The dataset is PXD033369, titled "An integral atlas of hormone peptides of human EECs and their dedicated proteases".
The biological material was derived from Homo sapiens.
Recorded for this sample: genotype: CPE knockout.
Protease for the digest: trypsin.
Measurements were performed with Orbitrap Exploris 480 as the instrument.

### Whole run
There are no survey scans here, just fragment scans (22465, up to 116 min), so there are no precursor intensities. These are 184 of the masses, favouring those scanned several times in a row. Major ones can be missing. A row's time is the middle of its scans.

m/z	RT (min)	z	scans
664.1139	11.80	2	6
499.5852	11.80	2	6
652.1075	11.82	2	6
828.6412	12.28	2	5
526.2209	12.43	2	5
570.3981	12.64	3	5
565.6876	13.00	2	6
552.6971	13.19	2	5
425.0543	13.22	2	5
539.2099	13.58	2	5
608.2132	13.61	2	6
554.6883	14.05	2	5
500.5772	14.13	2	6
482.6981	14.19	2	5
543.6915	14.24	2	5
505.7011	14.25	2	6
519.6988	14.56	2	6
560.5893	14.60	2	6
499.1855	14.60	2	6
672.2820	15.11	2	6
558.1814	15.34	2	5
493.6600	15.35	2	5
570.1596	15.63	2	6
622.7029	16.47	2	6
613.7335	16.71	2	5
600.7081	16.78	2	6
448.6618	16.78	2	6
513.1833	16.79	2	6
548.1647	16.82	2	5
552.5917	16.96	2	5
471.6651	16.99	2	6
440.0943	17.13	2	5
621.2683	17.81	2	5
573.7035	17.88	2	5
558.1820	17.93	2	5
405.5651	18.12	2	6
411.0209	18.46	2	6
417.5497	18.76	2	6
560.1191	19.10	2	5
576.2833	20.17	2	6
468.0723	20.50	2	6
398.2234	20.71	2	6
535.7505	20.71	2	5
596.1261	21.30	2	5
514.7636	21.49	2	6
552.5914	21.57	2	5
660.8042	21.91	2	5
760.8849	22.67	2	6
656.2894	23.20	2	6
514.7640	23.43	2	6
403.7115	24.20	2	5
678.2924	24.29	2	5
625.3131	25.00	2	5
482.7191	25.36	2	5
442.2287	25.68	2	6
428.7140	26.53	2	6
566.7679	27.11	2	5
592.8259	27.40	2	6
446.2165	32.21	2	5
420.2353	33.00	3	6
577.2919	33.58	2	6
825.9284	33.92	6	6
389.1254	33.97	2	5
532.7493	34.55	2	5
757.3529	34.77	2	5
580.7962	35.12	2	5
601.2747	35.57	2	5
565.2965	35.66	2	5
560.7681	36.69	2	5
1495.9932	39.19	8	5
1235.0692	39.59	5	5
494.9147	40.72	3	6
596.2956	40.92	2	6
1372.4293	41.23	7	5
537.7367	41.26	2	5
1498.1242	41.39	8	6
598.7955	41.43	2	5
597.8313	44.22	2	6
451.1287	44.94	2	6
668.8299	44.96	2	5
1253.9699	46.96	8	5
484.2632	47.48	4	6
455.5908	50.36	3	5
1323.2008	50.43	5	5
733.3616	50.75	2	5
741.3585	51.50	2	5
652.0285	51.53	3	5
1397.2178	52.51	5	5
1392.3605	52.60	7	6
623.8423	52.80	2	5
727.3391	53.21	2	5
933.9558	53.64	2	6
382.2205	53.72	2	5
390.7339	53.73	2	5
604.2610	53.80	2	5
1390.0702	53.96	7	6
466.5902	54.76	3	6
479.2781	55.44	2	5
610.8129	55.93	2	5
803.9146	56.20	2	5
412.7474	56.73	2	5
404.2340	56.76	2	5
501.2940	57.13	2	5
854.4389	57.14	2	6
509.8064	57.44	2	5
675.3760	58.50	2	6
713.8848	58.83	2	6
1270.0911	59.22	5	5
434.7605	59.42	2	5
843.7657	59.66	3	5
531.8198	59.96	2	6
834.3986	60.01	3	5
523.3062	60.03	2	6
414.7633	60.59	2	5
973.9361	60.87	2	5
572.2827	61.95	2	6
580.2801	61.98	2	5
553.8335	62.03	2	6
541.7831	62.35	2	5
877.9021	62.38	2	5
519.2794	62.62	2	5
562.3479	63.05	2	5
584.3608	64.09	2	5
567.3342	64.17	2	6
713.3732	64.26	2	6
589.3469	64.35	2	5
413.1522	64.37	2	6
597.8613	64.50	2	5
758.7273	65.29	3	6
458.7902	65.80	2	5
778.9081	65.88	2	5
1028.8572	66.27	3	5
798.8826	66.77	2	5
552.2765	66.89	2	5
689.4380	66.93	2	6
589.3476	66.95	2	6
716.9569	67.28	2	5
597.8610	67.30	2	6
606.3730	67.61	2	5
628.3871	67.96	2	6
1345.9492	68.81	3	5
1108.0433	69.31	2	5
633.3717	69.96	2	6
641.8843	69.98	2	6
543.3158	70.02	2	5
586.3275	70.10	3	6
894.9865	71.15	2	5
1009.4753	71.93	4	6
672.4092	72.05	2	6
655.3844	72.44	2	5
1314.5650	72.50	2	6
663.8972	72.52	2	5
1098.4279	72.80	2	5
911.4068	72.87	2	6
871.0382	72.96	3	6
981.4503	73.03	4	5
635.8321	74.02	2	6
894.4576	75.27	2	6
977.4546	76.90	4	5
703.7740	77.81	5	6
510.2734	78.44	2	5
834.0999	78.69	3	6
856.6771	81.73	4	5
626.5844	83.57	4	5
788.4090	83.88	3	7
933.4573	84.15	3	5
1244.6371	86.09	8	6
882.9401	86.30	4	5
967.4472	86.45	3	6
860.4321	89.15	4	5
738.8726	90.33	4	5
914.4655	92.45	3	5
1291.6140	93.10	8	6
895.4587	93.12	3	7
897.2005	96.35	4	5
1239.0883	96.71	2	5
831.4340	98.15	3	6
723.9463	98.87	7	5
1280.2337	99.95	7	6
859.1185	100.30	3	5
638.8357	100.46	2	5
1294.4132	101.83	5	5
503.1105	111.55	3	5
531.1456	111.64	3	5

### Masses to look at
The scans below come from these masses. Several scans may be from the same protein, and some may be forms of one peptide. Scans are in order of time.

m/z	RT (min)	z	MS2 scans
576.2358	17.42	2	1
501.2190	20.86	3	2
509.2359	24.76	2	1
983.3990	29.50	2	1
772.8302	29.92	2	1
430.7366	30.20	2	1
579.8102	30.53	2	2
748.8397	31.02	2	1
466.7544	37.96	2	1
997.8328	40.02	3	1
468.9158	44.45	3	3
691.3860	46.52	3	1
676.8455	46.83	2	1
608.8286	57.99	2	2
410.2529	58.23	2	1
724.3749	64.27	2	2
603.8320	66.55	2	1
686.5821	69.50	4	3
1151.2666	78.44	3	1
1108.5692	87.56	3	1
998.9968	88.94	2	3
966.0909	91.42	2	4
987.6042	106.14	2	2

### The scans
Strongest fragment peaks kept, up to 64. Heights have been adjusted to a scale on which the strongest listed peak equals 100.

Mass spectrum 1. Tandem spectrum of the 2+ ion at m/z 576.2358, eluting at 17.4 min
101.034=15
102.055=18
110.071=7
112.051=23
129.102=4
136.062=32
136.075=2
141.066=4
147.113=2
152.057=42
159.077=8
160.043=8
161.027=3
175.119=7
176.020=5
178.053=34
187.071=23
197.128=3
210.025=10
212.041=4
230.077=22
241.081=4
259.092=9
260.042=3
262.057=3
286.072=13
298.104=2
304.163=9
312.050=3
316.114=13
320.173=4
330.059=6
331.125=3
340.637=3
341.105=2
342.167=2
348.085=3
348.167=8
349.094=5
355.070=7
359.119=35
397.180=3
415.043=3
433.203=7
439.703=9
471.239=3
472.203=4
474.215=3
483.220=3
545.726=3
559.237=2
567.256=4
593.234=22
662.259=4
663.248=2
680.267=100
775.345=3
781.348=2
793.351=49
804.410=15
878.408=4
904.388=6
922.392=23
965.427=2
Explained peaks: y(1) +R = 175.12 | y(2) +E = 304.16 | y(3) +E = 433.20 | y(4) +C[+57.0215] = 593.23 | y(5) +S = 680.27 | y(5)^2+ = 340.64 | y(6) +L = 793.35 | y(6)^2+ = 397.18 | y(7) +E = 922.39 | b(1) +[+43.0058]-G = 101.03 | b(2) +E = 230.08 | b(3) +E = 359.12 | b(4) +L = 472.20 | b(5) +S = 559.24 | y(5)-H2O = 662.26 | y(6)-H2O = 775.35 | y(7)-H2O = 904.39 | b(3)-H2O = 341.11 | a(3) = 331.13 | EE-H2O internal = 241.08 | EE internal = 259.09 | imm E = 102.06
Peptide: [+43.0058]-GEELSC[+57.0215]EER (confidence 0.85); or something unlisted (confidence 0.15)
From: 14-3-3 protein sigma (SFN, P31947)

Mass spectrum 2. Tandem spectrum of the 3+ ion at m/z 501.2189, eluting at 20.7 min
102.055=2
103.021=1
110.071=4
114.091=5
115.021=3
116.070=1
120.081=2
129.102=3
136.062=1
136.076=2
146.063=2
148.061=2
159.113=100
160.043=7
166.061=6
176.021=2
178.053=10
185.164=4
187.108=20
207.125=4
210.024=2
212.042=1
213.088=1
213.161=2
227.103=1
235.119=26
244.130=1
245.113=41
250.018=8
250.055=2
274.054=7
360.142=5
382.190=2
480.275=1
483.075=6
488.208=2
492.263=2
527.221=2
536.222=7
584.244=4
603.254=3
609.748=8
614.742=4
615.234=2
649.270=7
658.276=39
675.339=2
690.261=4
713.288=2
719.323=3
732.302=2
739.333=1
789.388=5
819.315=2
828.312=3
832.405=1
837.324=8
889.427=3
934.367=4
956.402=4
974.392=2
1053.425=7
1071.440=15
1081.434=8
Explained peaks: y(1) +E = 148.06 | y(2) +P = 245.11 | y(3) +D = 360.14 | y(5) +DK = 603.25 | y(6) +E = 732.30 | y(8) +SD = 934.37 | y(9) +F = 1081.43 | y(10)^2+ +H = 609.75 | y(11)^2+ +P = 658.28 | b(2) +SV = 187.11 | y(2)-H2O = 227.10 | y(11)-H2O^2+ = 649.27 | a(2) = 159.11 | PH-CO internal = 207.13 | DP internal = 213.09 | PH internal = 235.12 | DK internal = 244.13 | PHF internal = 382.19 | PHFSD internal = 584.24 | PHFSDE internal = 713.29 | imm E = 102.06 | imm H = 110.07 | imm F = 120.08
Peptide: SVPHFSDEDKDPE (confidence 0.99)
From: Neuroendocrine protein 7B2 (SCG5, P05408)

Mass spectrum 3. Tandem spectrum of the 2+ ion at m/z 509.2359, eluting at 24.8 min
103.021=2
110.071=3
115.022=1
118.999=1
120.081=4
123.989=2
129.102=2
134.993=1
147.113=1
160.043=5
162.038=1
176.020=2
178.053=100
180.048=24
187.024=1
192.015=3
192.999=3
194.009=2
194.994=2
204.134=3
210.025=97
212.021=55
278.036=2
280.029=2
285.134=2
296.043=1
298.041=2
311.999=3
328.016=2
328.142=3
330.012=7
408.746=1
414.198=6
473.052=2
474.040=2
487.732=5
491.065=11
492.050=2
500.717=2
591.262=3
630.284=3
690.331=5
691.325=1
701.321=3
Explained peaks: y(1) +K = 147.11 | y(2) +G = 204.13 | y(5) +EEE = 591.26 | y(6) +V = 690.33 | y(7)^2+ +H = 414.20 | b(2) +[+43.0058]-FH = 328.14 | y(1)-H2O = 129.10 | parent-NH3^2+ = 500.72 | imm H = 110.07 | imm F = 120.08
Peptide: [+43.0058]-FHVEEEGK (confidence 0.40); or something unlisted (confidence 0.60)
From: Phosphoglycerate kinase 1 (PGK1, P00558) (or a close relative), if the peptide is right

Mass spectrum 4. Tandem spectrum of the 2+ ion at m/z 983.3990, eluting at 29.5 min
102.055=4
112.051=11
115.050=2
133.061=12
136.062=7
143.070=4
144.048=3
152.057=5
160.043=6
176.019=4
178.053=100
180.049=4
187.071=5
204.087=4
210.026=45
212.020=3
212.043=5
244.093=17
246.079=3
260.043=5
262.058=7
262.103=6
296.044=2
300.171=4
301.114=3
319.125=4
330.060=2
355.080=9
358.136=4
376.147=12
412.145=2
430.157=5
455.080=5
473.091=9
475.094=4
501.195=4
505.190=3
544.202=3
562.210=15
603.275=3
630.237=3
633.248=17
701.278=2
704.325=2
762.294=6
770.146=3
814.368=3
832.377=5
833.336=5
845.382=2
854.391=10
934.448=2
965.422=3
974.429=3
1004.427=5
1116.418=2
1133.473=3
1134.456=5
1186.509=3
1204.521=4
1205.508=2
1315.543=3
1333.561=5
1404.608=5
Explained peaks: y(1) +N = 133.06 | y(2) +E = 262.10 | y(3) +G = 319.13 | y(4) +G = 376.15 | y(5) +E = 505.19 | y(6) +G = 562.21 | y(7) +A = 633.25 | y(8) +E = 762.29 | y(9) +A = 833.34 | b(2) +LW = 300.17 | b(5) +TSD = 603.28 | b(6) +T = 704.33 | b(7) +Q = 832.38 | b(9) +GD = 1004.43 | b(10) +E = 1133.47 | b(11) +A = 1204.52 | b(12) +E = 1333.56 | b(13) +A = 1404.61 | y(1)-H2O = 115.05 | y(2)-H2O = 244.09 | y(3)-H2O = 301.11 | y(4)-H2O = 358.14 | y(6)-H2O = 544.20 | y(12)-H2O = 1116.42 | b(7)-H2O = 814.37 | b(11)-H2O = 1186.51 | b(12)-H2O = 1315.54 | QGDE internal = 430.16 | imm E = 102.06
Peptide: LWTSDTQGDEAEAGEGGEN (confidence 0.99)
From: 14-3-3 protein zeta/delta (YWHAZ, P63104)

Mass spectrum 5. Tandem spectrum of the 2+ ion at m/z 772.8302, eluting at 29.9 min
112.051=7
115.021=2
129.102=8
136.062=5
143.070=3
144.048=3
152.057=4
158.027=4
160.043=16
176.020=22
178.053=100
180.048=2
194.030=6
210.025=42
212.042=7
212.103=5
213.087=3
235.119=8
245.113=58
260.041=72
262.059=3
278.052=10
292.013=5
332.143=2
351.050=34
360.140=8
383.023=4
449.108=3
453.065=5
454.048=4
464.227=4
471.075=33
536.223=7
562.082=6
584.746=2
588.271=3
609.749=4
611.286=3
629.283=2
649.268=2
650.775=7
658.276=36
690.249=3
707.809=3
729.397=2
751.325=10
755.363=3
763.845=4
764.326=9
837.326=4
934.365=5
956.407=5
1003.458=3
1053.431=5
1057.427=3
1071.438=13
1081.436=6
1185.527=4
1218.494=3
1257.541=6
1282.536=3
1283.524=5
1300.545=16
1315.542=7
Relative to scan 2, the neutral mass is about 43.01 Da heavier. The peaks in common include that scan's y(2), y(3), y(8), y(9), y(10)^2+ and y(11)^2+.
Explained peaks: y(2) +PE = 245.11 | y(3) +D = 360.14 | y(8) = 934.37 | y(9) +F = 1081.44 | y(10) +H = 1218.49 | y(10)^2+ = 609.75 | y(11) +P = 1315.54 | y(11)^2+ = 658.28 | y(12)^2+ +V = 707.81 | b(4) = 464.23 | b(9) = 1057.43 | b(10) +K = 1185.53 | b(11) +D = 1300.55 | b(11)^2+ = 650.78 | y(11)-H2O^2+ = 649.27 | b(2)-H2O = 212.10 | b(10)-NH3^2+ = 584.75 | b(11)-H2O = 1282.54 | b(11)-NH3 = 1283.52
Peptide: [+43.0058]-SVPHFSDEDKDPE (confidence 0.80); or something unlisted (confidence 0.20)
From: Neuroendocrine protein 7B2 (SCG5, P05408), if the peptide is right

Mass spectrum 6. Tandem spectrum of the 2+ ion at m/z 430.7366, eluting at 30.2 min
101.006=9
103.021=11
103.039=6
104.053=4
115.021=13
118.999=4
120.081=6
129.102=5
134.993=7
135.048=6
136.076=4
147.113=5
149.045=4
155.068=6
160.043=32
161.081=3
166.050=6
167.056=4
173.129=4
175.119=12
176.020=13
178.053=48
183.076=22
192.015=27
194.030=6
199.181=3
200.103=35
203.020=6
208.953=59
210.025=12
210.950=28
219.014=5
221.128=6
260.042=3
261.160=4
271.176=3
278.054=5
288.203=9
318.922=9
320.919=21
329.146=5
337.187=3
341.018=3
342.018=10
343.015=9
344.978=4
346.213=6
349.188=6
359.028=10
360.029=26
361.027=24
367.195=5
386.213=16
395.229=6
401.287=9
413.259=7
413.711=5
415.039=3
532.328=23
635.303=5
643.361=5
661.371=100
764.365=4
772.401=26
Explained peaks: y(1) +R = 175.12 | y(2) +L = 288.20 | y(3) +L = 401.29 | y(4) +M = 532.33 | y(5) +E = 661.37 | b(2) +AQ = 200.10 | b(3) +E = 329.15 | y(2)-NH3 = 271.18 | y(5)-H2O = 643.36 | y(6)-NH3 = 772.40 | y(6)-H2O^2+ = 386.21 | b(2)-NH3 = 183.08 | imm M = 104.05
Peptide: AQEMLLR (confidence 0.99)
From: Epidermal growth factor receptor kinase substrate 8-like protein 1 (EPS8L1, Q8TE68)

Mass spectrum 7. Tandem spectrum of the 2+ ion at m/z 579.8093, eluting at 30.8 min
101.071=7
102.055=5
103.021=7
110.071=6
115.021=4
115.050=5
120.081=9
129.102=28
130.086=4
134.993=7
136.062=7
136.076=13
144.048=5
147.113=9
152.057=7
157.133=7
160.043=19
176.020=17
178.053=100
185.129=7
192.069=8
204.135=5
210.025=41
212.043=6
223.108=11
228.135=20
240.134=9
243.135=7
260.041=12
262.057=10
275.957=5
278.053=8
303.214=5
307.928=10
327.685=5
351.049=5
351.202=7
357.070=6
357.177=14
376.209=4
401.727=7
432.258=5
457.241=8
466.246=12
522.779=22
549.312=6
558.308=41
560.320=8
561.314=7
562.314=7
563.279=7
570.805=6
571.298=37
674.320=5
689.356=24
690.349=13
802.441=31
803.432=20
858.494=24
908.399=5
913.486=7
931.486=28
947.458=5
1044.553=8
Explained peaks: y(1) +K = 147.11 | y(2) +R = 303.21 | y(3) +E = 432.26 | y(4) +Q = 560.32 | y(5) +E = 689.36 | y(6) +L = 802.44 | y(6)^2+ = 401.73 | y(7) +E = 931.49 | y(7)^2+ = 466.25 | b(1) +[+43.0058]-A = 115.05 | b(2) +L = 228.14 | b(3) +E = 357.18 | y(1)-H2O = 129.10 | y(1)-NH3 = 130.09 | y(7)-H2O^2+ = 457.24 | parent-H2O^2+ = 570.81 | parent-NH3^2+ = 571.30 | imm Q = 101.07 | imm E = 102.06
Peptide: [+43.0058]-ALELEQERK (confidence 0.85); or something unlisted (confidence 0.15)
From: Moesin (MSN, P26038)

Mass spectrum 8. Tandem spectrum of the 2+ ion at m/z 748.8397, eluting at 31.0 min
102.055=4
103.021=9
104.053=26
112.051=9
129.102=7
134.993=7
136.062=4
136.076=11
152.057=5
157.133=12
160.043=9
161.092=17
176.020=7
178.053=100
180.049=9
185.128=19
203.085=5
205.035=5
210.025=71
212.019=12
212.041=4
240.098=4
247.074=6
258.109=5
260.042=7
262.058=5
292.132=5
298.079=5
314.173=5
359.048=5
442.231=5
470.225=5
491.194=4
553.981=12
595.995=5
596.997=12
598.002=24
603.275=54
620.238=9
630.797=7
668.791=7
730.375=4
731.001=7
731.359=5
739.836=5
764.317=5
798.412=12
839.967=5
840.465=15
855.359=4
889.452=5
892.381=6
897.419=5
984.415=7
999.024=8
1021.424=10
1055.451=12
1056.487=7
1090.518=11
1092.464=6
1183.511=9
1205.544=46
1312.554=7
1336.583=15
Explained peaks: y(2) +AA = 161.09 | y(3) +M = 292.13 | y(7) = 855.36 | y(8) +E = 984.42 | y(9) +A = 1055.45 | y(10) +Q = 1183.51 | y(11) +E = 1312.55 | b(2) +LA = 185.13 | b(3) +E = 314.17 | b(4) +Q = 442.23 | b(7) +AER = 798.41 | b(9) +YE = 1090.52 | b(10) +D = 1205.54 | b(10)^2+ = 603.28 | b(11) +M = 1336.58 | b(11)^2+ = 668.79 | a(2) = 157.13 | parent-H2O^2+ = 739.84 | imm E = 102.06 | imm M = 104.05 | imm Y = 136.08
Peptide: LAEQAERYEDMAA (confidence 0.99)
From: 14-3-3 protein sigma (SFN, P31947)

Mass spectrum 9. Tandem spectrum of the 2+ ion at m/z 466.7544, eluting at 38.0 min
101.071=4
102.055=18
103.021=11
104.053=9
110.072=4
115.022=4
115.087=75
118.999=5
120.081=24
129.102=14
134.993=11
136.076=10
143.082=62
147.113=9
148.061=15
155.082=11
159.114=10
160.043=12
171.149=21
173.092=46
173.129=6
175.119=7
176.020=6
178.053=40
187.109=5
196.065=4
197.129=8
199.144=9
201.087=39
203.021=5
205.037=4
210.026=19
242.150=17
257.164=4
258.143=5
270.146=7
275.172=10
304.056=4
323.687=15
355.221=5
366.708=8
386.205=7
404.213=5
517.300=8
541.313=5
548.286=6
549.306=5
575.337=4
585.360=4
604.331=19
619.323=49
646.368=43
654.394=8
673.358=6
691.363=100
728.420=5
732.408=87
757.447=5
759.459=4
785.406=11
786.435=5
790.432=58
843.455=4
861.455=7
Explained peaks: y(1) +K = 147.11 | y(2) +Q = 275.17 | y(3) +E = 404.21 | y(4) +I = 517.30 | y(5) +S = 604.33 | y(6) +S = 691.36 | y(7) +V = 790.43 | b(1) +[+43.0058]-V = 143.08 | b(2) +V = 242.15 | y(1)-H2O = 129.10 | y(2)-NH3 = 258.14 | y(3)-H2O = 386.21 | y(6)-H2O = 673.36 | a(1) = 115.09 | imm Q = 101.07 | imm E = 102.06
Peptide: [+43.0058]-VVSSIEQK (confidence 0.80); or something unlisted (confidence 0.20)
From: 14-3-3 protein zeta/delta (YWHAZ, P63104), if the peptide is right

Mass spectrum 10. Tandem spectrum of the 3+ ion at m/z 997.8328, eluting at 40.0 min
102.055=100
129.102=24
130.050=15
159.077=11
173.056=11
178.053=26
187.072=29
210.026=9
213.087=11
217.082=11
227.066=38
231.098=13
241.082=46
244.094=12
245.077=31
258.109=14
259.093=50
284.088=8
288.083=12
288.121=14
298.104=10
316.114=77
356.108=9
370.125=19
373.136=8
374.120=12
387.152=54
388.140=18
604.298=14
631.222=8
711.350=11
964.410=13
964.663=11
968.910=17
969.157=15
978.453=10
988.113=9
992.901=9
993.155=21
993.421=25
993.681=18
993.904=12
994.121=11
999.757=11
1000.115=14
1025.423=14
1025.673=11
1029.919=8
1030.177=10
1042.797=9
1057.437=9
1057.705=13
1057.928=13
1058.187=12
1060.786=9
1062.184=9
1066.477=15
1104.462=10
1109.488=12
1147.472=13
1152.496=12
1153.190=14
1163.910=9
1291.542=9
Explained peaks: no assignments
Peptide: no confident match

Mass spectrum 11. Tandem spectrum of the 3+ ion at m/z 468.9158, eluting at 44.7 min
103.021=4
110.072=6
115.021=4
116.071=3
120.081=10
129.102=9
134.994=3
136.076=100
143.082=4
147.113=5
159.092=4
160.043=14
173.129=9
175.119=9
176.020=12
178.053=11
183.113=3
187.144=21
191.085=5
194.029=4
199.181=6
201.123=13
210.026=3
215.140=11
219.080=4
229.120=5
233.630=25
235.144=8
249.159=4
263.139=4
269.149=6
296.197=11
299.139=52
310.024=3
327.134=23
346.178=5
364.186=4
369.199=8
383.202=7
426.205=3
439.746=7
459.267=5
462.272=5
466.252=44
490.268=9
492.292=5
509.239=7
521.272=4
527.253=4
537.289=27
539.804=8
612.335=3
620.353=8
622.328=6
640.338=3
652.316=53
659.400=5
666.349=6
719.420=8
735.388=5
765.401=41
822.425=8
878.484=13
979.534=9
Explained peaks: y(1) +R = 175.12 | y(3) +GH = 369.20 | y(4) +P = 466.25 | y(4)^2+ = 233.63 | y(5) +A = 537.29 | y(5)^2+ = 269.15 | y(6) +D = 652.32 | y(7) +I = 765.40 | y(7)^2+ = 383.20 | y(8) +I = 878.48 | y(8)^2+ = 439.75 | y(9) +T = 979.53 | y(9)^2+ = 490.27 | y(10)^2+ +V = 539.80 | b(2) +YY = 327.13 | b(3) +V = 426.21 | b(4) +T = 527.25 | b(5) +I = 640.34 | y(11)-H2O^2+ = 612.34 | b(4)-H2O = 509.24 | b(5)-H2O = 622.33 | a(2) = 299.14 | VT-CO internal = 173.13 | VT-H2O internal = 183.11 | TI-CO internal = 187.14 | VT internal = 201.12 | TI internal = 215.14 | ID internal = 229.12 | YV-CO internal = 235.14 | YV internal = 263.14 | YVT-H2O internal = 346.18 | YVT internal = 364.19 | imm H = 110.07 | imm Y = 136.08
Peptide: YYVTIIDAPGHR (confidence 0.99)
From: Elongation factor 1-alpha 1 (EEF1A1, P68104) (or a close relative)

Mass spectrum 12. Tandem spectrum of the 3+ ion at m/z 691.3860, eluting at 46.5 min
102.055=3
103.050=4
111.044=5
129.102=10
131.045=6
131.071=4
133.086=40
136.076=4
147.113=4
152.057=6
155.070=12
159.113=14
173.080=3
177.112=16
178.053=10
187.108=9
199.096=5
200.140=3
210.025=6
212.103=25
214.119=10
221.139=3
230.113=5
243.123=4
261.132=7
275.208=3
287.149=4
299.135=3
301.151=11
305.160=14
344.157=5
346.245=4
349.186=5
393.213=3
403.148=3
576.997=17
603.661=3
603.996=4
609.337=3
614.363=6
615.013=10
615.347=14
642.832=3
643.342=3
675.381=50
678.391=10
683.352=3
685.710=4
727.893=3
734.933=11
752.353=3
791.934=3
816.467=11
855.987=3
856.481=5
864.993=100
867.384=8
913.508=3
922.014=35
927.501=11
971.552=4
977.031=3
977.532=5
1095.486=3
Explained peaks: y(1) +K = 147.11 | y(2) +K = 275.21 | y(3) +A = 346.25 | y(11)^2+ = 614.36 | y(12)^2+ +Q = 678.39 | y(13)^2+ +L = 734.93 | y(14)^2+ +Y = 816.47 | y(15)^2+ +P = 864.99 | y(15)^3+ = 577.00 | y(16)^2+ +N = 922.01 | y(16)^3+ = 615.01 | y(17)^2+ +V = 971.55 | b(1) +[+43.0058]-S = 131.05 | b(2) +V = 230.11 | b(3) +N = 344.16 | y(1)-H2O = 129.10 | y(15)-H2O^2+ = 855.99 | y(15)-NH3^2+ = 856.48 | y(16)-NH3^2+ = 913.51 | b(2)-H2O = 212.10 | a(1) = 103.05 | parent-NH3^3+ = 685.71 | AK internal = 200.14 | VN internal = 214.12 | imm Y = 136.08 | y(16)^3+ M+1 = 615.35
Peptide: [+43.0058]-SVNPYLQGQRLDNVVAKK (confidence 0.85); or something unlisted (confidence 0.15)
From: Neuroendocrine protein 7B2 (SCG5, P05408)

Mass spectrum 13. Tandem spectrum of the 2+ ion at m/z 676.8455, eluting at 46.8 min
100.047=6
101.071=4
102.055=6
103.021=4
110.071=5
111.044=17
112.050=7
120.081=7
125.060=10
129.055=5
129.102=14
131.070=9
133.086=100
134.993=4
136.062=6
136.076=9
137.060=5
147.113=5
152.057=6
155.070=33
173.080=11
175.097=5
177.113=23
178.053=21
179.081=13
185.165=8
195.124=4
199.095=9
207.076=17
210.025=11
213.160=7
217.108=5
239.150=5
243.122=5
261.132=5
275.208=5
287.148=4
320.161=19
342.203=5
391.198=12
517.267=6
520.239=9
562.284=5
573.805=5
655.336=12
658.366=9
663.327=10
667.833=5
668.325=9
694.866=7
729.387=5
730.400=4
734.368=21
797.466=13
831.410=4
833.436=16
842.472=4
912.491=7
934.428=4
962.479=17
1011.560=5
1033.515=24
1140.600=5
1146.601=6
Explained peaks: y(1) +K = 147.11 | y(2) +K = 275.21 | y(5) +GDD = 562.28 | y(6) +T = 663.33 | y(7) +A = 734.37 | y(8) +V = 833.44 | y(9) +E = 962.48 | y(10) +A = 1033.52 | y(10)^2+ = 517.27 | y(11) +L = 1146.60 | y(11)^2+ = 573.81 | b(1) +[+43.0058]-Y = 207.08 | b(2) +L = 320.16 | b(3) +A = 391.20 | b(4) +E = 520.24 | y(1)-H2O = 129.10 | a(1) = 179.08 | parent-H2O^2+ = 667.83 | parent-NH3^2+ = 668.33 | imm E = 102.06 | imm Y = 136.08
Peptide: [+43.0058]-YLAEVATGDDKK (confidence 0.85); or something unlisted (confidence 0.15)
From: 14-3-3 protein sigma (SFN, P31947)

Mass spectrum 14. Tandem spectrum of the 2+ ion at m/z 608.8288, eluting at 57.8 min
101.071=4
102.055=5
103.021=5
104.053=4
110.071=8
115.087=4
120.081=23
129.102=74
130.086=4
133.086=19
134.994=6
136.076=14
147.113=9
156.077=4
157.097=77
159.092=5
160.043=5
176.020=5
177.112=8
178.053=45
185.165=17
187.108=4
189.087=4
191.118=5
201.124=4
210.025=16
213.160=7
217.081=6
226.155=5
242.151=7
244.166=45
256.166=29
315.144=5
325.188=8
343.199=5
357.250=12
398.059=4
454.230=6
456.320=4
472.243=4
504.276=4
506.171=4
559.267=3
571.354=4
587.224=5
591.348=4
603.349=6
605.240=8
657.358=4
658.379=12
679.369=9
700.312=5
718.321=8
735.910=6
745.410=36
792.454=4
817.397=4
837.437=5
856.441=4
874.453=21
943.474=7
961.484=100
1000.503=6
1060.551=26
Explained peaks: y(1) +K = 147.11 | y(2) +P = 244.17 | y(3) +L = 357.25 | y(4) +V = 456.32 | y(6) +SD = 658.38 | y(7) +S = 745.41 | y(8) +E = 874.45 | y(9) +S = 961.48 | y(10) +V = 1060.55 | b(1) +[+43.0058]-L = 157.10 | b(2) +V = 256.17 | b(3) +S = 343.20 | b(4) +E = 472.24 | b(5) +S = 559.27 | y(1)-NH3 = 130.09 | y(2)-H2O = 226.16 | y(8)-H2O = 856.44 | y(9)-H2O = 943.47 | b(3)-H2O = 325.19 | b(4)-H2O = 454.23 | a(1) = 129.10 | VL-CO internal = 185.17 | VS internal = 187.11 | SE-CO internal = 189.09 | VL internal = 213.16 | SE internal = 217.08 | imm E = 102.06
Peptide: [+43.0058]-LVSESSDVLPK (confidence 0.90)
From: Keratin, type II cytoskeletal 8 (KRT8, P05787) (or a close relative)

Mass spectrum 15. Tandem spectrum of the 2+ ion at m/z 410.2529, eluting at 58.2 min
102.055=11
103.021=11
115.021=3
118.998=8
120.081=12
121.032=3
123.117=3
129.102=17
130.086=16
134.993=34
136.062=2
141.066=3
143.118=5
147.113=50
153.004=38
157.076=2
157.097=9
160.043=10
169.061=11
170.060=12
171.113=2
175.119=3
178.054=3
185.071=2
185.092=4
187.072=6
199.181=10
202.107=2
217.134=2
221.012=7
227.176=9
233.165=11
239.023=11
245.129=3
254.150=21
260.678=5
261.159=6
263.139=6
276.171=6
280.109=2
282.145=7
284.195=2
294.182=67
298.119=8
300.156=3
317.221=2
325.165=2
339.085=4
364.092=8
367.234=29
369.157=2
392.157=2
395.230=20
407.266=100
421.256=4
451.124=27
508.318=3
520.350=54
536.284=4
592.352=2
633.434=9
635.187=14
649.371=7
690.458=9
Explained peaks: y(1) +K = 147.11 | y(2) +F = 294.18 | y(3) +L = 407.27 | y(4) +I = 520.35 | y(4)^2+ = 260.68 | y(5) +I = 633.43 | y(5)^2+ = 317.22 | y(6) +G = 690.46 | b(2) +EG = 187.07 | b(3) +I = 300.16 | y(1)-H2O = 129.10 | y(1)-NH3 = 130.09 | y(2)-H2O = 276.17 | b(2)-H2O = 169.06 | b(3)-H2O = 282.15 | b(4)-H2O = 395.23 | b(5)-H2O = 508.32 | a(1) = 102.06 | GI-CO internal = 143.12 | GI internal = 171.11 | II-CO internal = 199.18 | II internal = 227.18 | LF-CO internal = 233.17 | LF internal = 261.16 | GII internal = 284.20 | imm F = 120.08
Peptide: EGIILFK (confidence 0.99)
From: Lupus La protein (SSB, P05455)

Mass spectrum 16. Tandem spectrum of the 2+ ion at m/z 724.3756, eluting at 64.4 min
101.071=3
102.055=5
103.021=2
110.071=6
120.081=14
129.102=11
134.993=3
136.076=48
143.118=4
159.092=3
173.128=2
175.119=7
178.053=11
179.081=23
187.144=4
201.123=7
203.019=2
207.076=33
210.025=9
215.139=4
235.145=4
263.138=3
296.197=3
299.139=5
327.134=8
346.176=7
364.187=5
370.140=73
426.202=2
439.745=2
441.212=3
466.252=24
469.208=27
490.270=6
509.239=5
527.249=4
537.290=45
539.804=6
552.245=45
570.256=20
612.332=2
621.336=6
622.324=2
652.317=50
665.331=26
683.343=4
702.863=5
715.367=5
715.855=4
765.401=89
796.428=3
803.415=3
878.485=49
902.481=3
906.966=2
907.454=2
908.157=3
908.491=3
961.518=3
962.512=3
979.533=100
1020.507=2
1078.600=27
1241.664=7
Relative to scan 11, the neutral mass is about 43.01 Da heavier. The peaks in common include that scan's y(5), y(6), y(7), y(8), y(8)^2+, y(9), y(9)^2+ and y(10)^2+. Shifted by that mass: that scan's b(2) to 370.14, b(3) to 469.21, b(4) to 570.26, b(5) to 683.34.
Explained peaks: y(1) +R = 175.12 | y(4) +PGH = 466.25 | y(5) +A = 537.29 | y(6) +D = 652.32 | y(7) +I = 765.40 | y(8) +I = 878.49 | y(8)^2+ = 439.75 | y(9) +T = 979.53 | y(9)^2+ = 490.27 | y(10) +V = 1078.60 | y(10)^2+ = 539.80 | y(11) +Y = 1241.66 | y(11)^2+ = 621.34 | b(1) +[+43.0058]-Y = 207.08 | b(2) +Y = 370.14 | b(3) +V = 469.21 | b(4) +T = 570.26 | b(5) +I = 683.34 | b(6) +I = 796.43 | y(9)-H2O = 961.52 | y(9)-NH3 = 962.51 | y(11)-H2O^2+ = 612.33 | b(4)-H2O = 552.25 | b(5)-H2O = 665.33 | a(1) = 179.08 | a(3) = 441.21 | parent-H2O^2+ = 715.37 | parent-NH3^2+ = 715.86 | VT-CO internal = 173.13 | TI-CO internal = 187.14 | VT internal = 201.12 | TI internal = 215.14 | YV-CO internal = 235.15 | YV internal = 263.14 | YVT-H2O internal = 346.18 | YVT internal = 364.19 | imm H = 110.07 | imm Y = 136.08
Peptide: [+43.0058]-YYVTIIDAPGHR (confidence 0.90)
From: Elongation factor 1-alpha 1 (EEF1A1, P68104) (or a close relative)

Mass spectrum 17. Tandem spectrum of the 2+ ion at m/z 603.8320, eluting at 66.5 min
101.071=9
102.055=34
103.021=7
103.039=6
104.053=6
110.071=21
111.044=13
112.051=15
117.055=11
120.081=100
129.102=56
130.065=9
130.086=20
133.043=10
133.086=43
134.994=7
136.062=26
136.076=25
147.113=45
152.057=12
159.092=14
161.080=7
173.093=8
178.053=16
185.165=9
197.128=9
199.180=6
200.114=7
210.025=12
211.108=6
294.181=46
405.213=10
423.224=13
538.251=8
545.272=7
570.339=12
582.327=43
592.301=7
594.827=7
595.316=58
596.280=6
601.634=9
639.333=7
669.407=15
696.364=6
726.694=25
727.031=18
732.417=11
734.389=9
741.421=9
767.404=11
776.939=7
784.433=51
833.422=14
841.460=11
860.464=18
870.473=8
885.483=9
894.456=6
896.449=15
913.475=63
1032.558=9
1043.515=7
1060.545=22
Explained peaks: y(1) +K = 147.11 | y(2) +F = 294.18 | y(3) +E = 423.22 | y(4) +D = 538.25 | y(8) = 894.46 | b(1) +[+43.0058]-R = 200.11 | b(5) = 570.34 | b(6) +V = 669.41 | b(7) +D = 784.43 | b(8) +E = 913.48 | b(9) +F = 1060.55 | y(1)-H2O = 129.10 | y(1)-NH3 = 130.09 | y(3)-H2O = 405.21 | b(7)-NH3 = 767.40 | b(8)-NH3 = 896.45 | b(9)-NH3 = 1043.52 | a(8) = 885.48 | parent-H2O^2+ = 594.83 | parent-NH3^2+ = 595.32 | imm E = 102.06 | imm F = 120.08
Peptide: [+43.0058]-RLGSLVDEFK (confidence 0.80); or something unlisted (confidence 0.20)
From: X-ray repair cross-complementing protein 6 (XRCC6, P12956), if the peptide is right

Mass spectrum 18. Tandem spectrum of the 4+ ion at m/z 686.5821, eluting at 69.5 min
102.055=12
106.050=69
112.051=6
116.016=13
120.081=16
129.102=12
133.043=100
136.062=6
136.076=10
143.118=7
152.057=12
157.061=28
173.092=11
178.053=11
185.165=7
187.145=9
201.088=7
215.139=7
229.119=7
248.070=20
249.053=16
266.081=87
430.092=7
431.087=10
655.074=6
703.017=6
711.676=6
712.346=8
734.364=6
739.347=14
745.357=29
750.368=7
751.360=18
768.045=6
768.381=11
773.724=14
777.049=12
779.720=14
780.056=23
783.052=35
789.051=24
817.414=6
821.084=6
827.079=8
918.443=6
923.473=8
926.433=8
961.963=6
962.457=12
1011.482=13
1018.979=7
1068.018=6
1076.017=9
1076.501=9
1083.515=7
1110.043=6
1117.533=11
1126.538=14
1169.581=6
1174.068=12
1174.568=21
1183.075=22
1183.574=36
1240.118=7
Explained peaks: y(1) +S = 106.05 | y(2) +C[+57.0215] = 266.08 | b(2) +EA = 201.09 | b(15)^2+ = 926.43 | b(16)^2+ +A = 961.96 | b(17)^2+ +V = 1011.48 | b(18)^2+ +E = 1076.02 | b(19)^2+ +T = 1126.54 | b(19)^3+ = 751.36 | b(20)^2+ +L = 1183.08 | b(20)^3+ = 789.05 | y(2)-H2O = 248.07 | b(19)-H2O^2+ = 1117.53 | b(20)-H2O^2+ = 1174.07 | b(20)-NH3^2+ = 1174.57 | a(1) = 102.06 | a(2) = 173.09 | imm F = 120.08 | imm C(cam) = 133.04 | b(16)^2+ M+1 = 962.46 | b(20)^2+ M+1 = 1183.57
Peptide: EASNC[+57.0215]FAIRHFENKFAVETLIC[+57.0215]S (confidence 0.90)
From: Integral membrane protein 2B (ITM2B, Q9Y287)

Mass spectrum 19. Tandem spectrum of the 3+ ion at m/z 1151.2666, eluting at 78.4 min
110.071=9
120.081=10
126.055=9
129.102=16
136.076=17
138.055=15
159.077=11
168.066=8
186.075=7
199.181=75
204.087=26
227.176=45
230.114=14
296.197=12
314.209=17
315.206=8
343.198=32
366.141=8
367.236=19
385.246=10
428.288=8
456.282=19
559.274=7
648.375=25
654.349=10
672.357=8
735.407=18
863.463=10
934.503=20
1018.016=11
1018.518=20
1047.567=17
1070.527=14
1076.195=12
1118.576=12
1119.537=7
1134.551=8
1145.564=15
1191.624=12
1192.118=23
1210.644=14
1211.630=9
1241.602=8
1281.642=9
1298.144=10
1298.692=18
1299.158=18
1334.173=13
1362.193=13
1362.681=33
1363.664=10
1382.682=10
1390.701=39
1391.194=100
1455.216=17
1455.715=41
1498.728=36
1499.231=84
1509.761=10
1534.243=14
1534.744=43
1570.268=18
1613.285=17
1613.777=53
Explained peaks: y(5) = 648.38 | y(6) +S = 735.41 | y(7) +Q = 863.46 | y(8) +A = 934.50 | y(9) +L = 1047.57 | y(10) +Y = 1210.64 | y(13) +NNA = 1509.76 | y(17)^2+ = 1018.02 | y(20)^2+ +FTV = 1191.62 | y(22)^2+ +NV = 1298.14 | y(24)^2+ +GA = 1362.19 | y(25)^2+ +G = 1390.70 | y(26)^2+ +E = 1455.22 | y(27)^2+ +S = 1498.73 | y(28)^2+ +A = 1534.24 | y(30)^2+ +SA = 1613.29 | b(2) +II = 227.18 | b(3) +S = 314.21 | b(4) +A = 385.25 | b(5) +A = 456.28 | b(7) +SE = 672.36 | b(12) = 1070.53 | y(1)-H2O = 129.10 | b(3)-H2O = 296.20 | b(4)-H2O = 367.24 | b(7)-H2O = 654.35 | a(2) = 199.18 | a(5) = 428.29 | parent-NH3^3+ = 1145.56 | SA internal = 159.08 | SAA internal = 230.11 | ISAA internal = 343.20 | imm F = 120.08 | imm Y = 136.08 | y(17)^2+ M+1 = 1018.52 | y(20)^2+ M+1 = 1192.12 | y(25)^2+ M+1 = 1391.19 | y(26)^2+ M+1 = 1455.72 | y(27)^2+ M+1 = 1499.23 | y(28)^2+ M+1 = 1534.74 | y(30)^2+ M+1 = 1613.78
Peptide: IISAASEGGANVFTVSYFKNNAYLAQSPQLYK (confidence 0.99)
From: Aspartate--tRNA ligase, cytoplasmic (DARS1, P14868)

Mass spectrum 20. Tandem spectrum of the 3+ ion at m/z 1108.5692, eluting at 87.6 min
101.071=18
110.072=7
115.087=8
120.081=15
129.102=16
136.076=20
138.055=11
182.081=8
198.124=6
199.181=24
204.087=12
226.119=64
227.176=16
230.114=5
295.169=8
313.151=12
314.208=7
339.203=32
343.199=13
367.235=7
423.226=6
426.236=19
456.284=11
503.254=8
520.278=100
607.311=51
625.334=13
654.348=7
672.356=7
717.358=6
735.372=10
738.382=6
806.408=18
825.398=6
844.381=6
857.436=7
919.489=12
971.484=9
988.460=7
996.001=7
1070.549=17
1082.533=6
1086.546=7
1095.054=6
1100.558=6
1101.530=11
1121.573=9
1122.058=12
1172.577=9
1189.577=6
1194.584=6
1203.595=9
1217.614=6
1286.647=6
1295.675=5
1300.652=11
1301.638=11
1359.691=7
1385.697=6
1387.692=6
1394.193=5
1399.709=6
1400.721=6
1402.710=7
Relative to scan 19, this peptide measures about 128.09 Da lighter. The peaks in common include that scan's b(2), b(3), b(5), b(7) and b(12). Shifted by that mass: that scan's y(5) to 520.28 (y(4) here), y(6) to 607.31 (y(5) here), y(7) to 735.37 (y(6) here), y(8) to 806.41 (y(7) here), y(9) to 919.49 (y(8) here).
Explained peaks: y(1) +Y = 182.08 | y(2) +L = 295.17 | y(3) +Q = 423.23 | y(4) +P = 520.28 | y(5) +S = 607.31 | y(6) +Q = 735.37 | y(7) +A = 806.41 | y(8) +L = 919.49 | b(2) +II = 227.18 | b(3) +S = 314.21 | b(5) +AA = 456.28 | b(7) +SE = 672.36 | b(10) +GGA = 857.44 | b(11) +N = 971.48 | b(12) +V = 1070.55 | b(13) +F = 1217.61 | b(22)^2+ = 1121.57 | b(27)^2+ = 1402.71 | y(4)-NH3 = 503.25 | y(6)-H2O = 717.36 | b(4)-H2O = 367.24 | b(7)-H2O = 654.35 | b(14)-H2O = 1300.65 | b(14)-NH3 = 1301.64 | b(15)-H2O = 1399.71 | b(15)-NH3 = 1400.72 | b(23)-NH3^2+ = 1194.58 | b(25)-NH3^2+ = 1286.65 | b(27)-NH3^2+ = 1394.19 | a(2) = 199.18 | PQ-CO internal = 198.12 | PQ internal = 226.12 | SAA internal = 230.11 | QSP internal = 313.15 | PQL internal = 339.20 | ISAA internal = 343.20 | SPQL internal = 426.24 | imm Q = 101.07 | imm F = 120.08 | imm Y = 136.08
Peptide: IISAASEGGANVFTVSYFKNNAYLAQSPQLY (confidence 0.99)
From: Aspartate--tRNA ligase, cytoplasmic (DARS1, P14868)

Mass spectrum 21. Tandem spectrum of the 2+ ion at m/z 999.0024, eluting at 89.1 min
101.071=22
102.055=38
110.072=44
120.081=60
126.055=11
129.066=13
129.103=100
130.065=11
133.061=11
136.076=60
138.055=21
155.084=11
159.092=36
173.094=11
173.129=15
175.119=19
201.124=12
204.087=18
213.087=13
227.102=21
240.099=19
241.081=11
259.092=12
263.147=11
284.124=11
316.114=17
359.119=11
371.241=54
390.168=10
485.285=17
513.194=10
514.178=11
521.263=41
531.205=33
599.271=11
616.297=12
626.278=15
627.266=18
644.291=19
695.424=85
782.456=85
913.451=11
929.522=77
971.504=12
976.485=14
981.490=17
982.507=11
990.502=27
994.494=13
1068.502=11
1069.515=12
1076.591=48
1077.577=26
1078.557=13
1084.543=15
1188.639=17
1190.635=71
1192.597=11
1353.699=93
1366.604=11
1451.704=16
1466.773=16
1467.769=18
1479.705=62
Explained peaks: y(1) +R = 175.12 | y(3) +PV = 371.24 | y(4) +N = 485.29 | y(6) +PL = 695.42 | y(7) +S = 782.46 | y(8) +F = 929.52 | y(9) +F = 1076.59 | y(10) +N = 1190.64 | y(11) +Y = 1353.70 | y(12) +I = 1466.77 | b(2) +AT = 173.09 | b(5) +END = 531.21 | b(6) +I = 644.29 | b(2)-H2O = 155.08 | b(3)-H2O = 284.12 | b(5)-H2O = 513.19 | b(5)-NH3 = 514.18 | b(6)-H2O = 626.28 | b(6)-NH3 = 627.27 | a(6) = 616.30 | END internal = 359.12 | imm E = 102.06 | imm F = 120.08 | imm Y = 136.08 | y(12) M+1 = 1467.77
Peptide: ATENDIYNFFSPLNPVR (confidence 0.99)
From: Heterogeneous nuclear ribonucleoprotein H (HNRNPH1, P31943) (or a close relative)

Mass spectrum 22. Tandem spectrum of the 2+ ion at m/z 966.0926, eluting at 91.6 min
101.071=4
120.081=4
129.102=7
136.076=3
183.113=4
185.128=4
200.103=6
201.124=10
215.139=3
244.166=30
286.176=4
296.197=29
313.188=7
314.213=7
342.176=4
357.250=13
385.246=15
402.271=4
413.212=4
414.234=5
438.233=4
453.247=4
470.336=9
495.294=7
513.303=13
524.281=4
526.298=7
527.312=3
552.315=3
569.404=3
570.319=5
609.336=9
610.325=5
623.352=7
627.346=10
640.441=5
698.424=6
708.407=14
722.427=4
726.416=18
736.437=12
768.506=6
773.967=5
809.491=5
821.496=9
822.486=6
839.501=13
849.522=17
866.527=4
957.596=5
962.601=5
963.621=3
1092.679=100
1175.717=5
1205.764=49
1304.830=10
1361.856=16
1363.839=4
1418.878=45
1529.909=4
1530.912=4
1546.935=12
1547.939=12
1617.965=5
Explained peaks: y(2) +PK = 244.17 | y(3) +L = 357.25 | y(4) +L = 470.34 | y(5) +V = 569.40 | y(6) +A = 640.44 | y(7) +Q = 768.51 | y(10) +PNI = 1092.68 | y(11) +L = 1205.76 | y(12) +V = 1304.83 | y(13) +G = 1361.86 | y(14) +G = 1418.88 | y(15) +Q = 1546.94 | y(15)^2+ = 773.97 | y(16) +A = 1617.97 | y(16)^2+ = 809.49 | b(2) +VT = 201.12 | b(4) +IA = 385.25 | b(5) +Q = 513.30 | b(6) +G = 570.32 | b(7) +G = 627.35 | b(8) +V = 726.42 | b(9) +L = 839.50 | y(1)-H2O = 129.10 | y(15)-NH3 = 1529.91 | b(2)-H2O = 183.11 | b(3)-H2O = 296.20 | b(5)-H2O = 495.29 | b(6)-H2O = 552.32 | b(7)-H2O = 609.34 | b(7)-NH3 = 610.33 | b(8)-H2O = 708.41 | b(9)-H2O = 821.50 | a(8) = 698.42 | IA internal = 185.13 | AQ internal = 200.10 | TI internal = 215.14 | TIA internal = 286.18 | IAQ internal = 313.19 | QGGV internal = 342.18 | TIAQ internal = 414.23 | PNIQ internal = 453.25 | PNIQA internal = 524.28 | PNIQAV internal = 623.35 | imm Q = 101.07 | y(15)-NH3 M+1 = 1530.91 | y(15) M+1 = 1547.94
Peptide: VTIAQGGVLPNIQAVLLPK (confidence 0.99)
From: Histone H2AX (H2AX, P16104) (or a close relative)

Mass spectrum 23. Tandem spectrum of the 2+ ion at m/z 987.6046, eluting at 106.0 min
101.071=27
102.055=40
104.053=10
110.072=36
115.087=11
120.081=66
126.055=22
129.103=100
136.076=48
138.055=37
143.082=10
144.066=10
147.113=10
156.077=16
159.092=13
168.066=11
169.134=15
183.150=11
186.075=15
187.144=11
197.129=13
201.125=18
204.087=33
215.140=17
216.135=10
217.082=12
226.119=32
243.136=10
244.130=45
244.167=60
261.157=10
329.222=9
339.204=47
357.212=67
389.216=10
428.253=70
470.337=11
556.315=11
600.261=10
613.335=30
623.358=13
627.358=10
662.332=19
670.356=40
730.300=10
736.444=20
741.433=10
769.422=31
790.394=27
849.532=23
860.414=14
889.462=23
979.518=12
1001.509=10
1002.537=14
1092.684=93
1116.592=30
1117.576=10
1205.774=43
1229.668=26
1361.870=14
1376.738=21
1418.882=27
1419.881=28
Relative to scan 22, this peptide measures about 43.02 Da heavier. Recurring here: that scan's y(2), y(4), y(10), y(11), y(13) and y(14). Moved by the same mass: scan 22's b(5) to 556.32, b(6) to 613.34, b(7) to 670.36, b(8) to 769.42.
Explained peaks: y(1) +K = 147.11 | y(2) +P = 244.17 | y(4) +LL = 470.34 | y(10) = 1092.68 | y(11) +L = 1205.77 | y(13) +GV = 1361.87 | y(14) +G = 1418.88 | b(1) +[+43.0058]-V = 143.08 | b(2) +T = 244.13 | b(3) +I = 357.21 | b(4) +A = 428.25 | b(5) +Q = 556.32 | b(6) +G = 613.34 | b(7) +G = 670.36 | b(8) +V = 769.42 | y(1)-H2O = 129.10 | b(2)-H2O = 226.12 | b(3)-H2O = 339.20 | a(1) = 115.09 | a(2) = 216.14 | a(3) = 329.22 | a(8) = 741.43 | TI-CO internal = 187.14 | TI-H2O internal = 197.13 | TI internal = 215.14 | PNIQAV internal = 623.36 | imm Q = 101.07 | y(14) M+1 = 1419.88
Peptide: [+43.0058]-VTIAQGGVLPNIQAVLLPK (confidence 0.90)
From: Histone H2AX (H2AX, P16104) (or a close relative)

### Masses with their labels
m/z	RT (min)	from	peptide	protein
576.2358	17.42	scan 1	[+43.0058]-GEELSC[+57.0215]EER	SFN
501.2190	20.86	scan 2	SVPHFSDEDKDPE	SCG5
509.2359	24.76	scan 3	[+43.0058]-FHVEEEGK (only a guess)	PGK1 (or a close relative), if the peptide is right
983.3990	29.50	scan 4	LWTSDTQGDEAEAGEGGEN	YWHAZ
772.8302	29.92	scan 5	[+43.0058]-SVPHFSDEDKDPE (uncertain)	SCG5, if the peptide is right
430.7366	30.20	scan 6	AQEMLLR	EPS8L1
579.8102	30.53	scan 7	[+43.0058]-ALELEQERK	MSN
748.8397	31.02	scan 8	LAEQAERYEDMAA	SFN
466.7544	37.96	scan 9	[+43.0058]-VVSSIEQK (uncertain)	YWHAZ, if the peptide is right
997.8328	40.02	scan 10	unlabelled	-
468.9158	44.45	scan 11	YYVTIIDAPGHR	EEF1A1 (or a close relative)
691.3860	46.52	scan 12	[+43.0058]-SVNPYLQGQRLDNVVAKK	SCG5
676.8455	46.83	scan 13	[+43.0058]-YLAEVATGDDKK	SFN
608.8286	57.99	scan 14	[+43.0058]-LVSESSDVLPK	KRT8 (or a close relative)
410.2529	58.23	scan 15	EGIILFK	SSB
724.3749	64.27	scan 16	[+43.0058]-YYVTIIDAPGHR	EEF1A1 (or a close relative)
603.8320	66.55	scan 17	[+43.0058]-RLGSLVDEFK (uncertain)	XRCC6, if the peptide is right
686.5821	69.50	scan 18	EASNC[+57.0215]FAIRHFENKFAVETLIC[+57.0215]S	ITM2B
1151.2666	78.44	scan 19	IISAASEGGANVFTVSYFKNNAYLAQSPQLYK	DARS1
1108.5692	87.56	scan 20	IISAASEGGANVFTVSYFKNNAYLAQSPQLY	DARS1
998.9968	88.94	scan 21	ATENDIYNFFSPLNPVR	HNRNPH1 (or a close relative)
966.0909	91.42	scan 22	VTIAQGGVLPNIQAVLLPK	H2AX (or a close relative)
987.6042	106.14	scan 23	[+43.0058]-VTIAQGGVLPNIQAVLLPK	H2AX (or a close relative)

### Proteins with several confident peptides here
- Scans 1, 8 and 13: 3 peptides of 14-3-3 protein sigma (SFN, P31947). These scans cover residues 12-24, 33-41 and 130-141 of its 248 residues.
- Scans 2 and 12: 2 peptides of Neuroendocrine protein 7B2 (SCG5, P05408). These scans cover residues 182-212 of its 212 residues. Scan 5 may belong here too.
- Scans 19 and 20: 2 peptides of Aspartate--tRNA ligase, cytoplasmic (DARS1, P14868). These scans cover residues 223-254 of its 501 residues.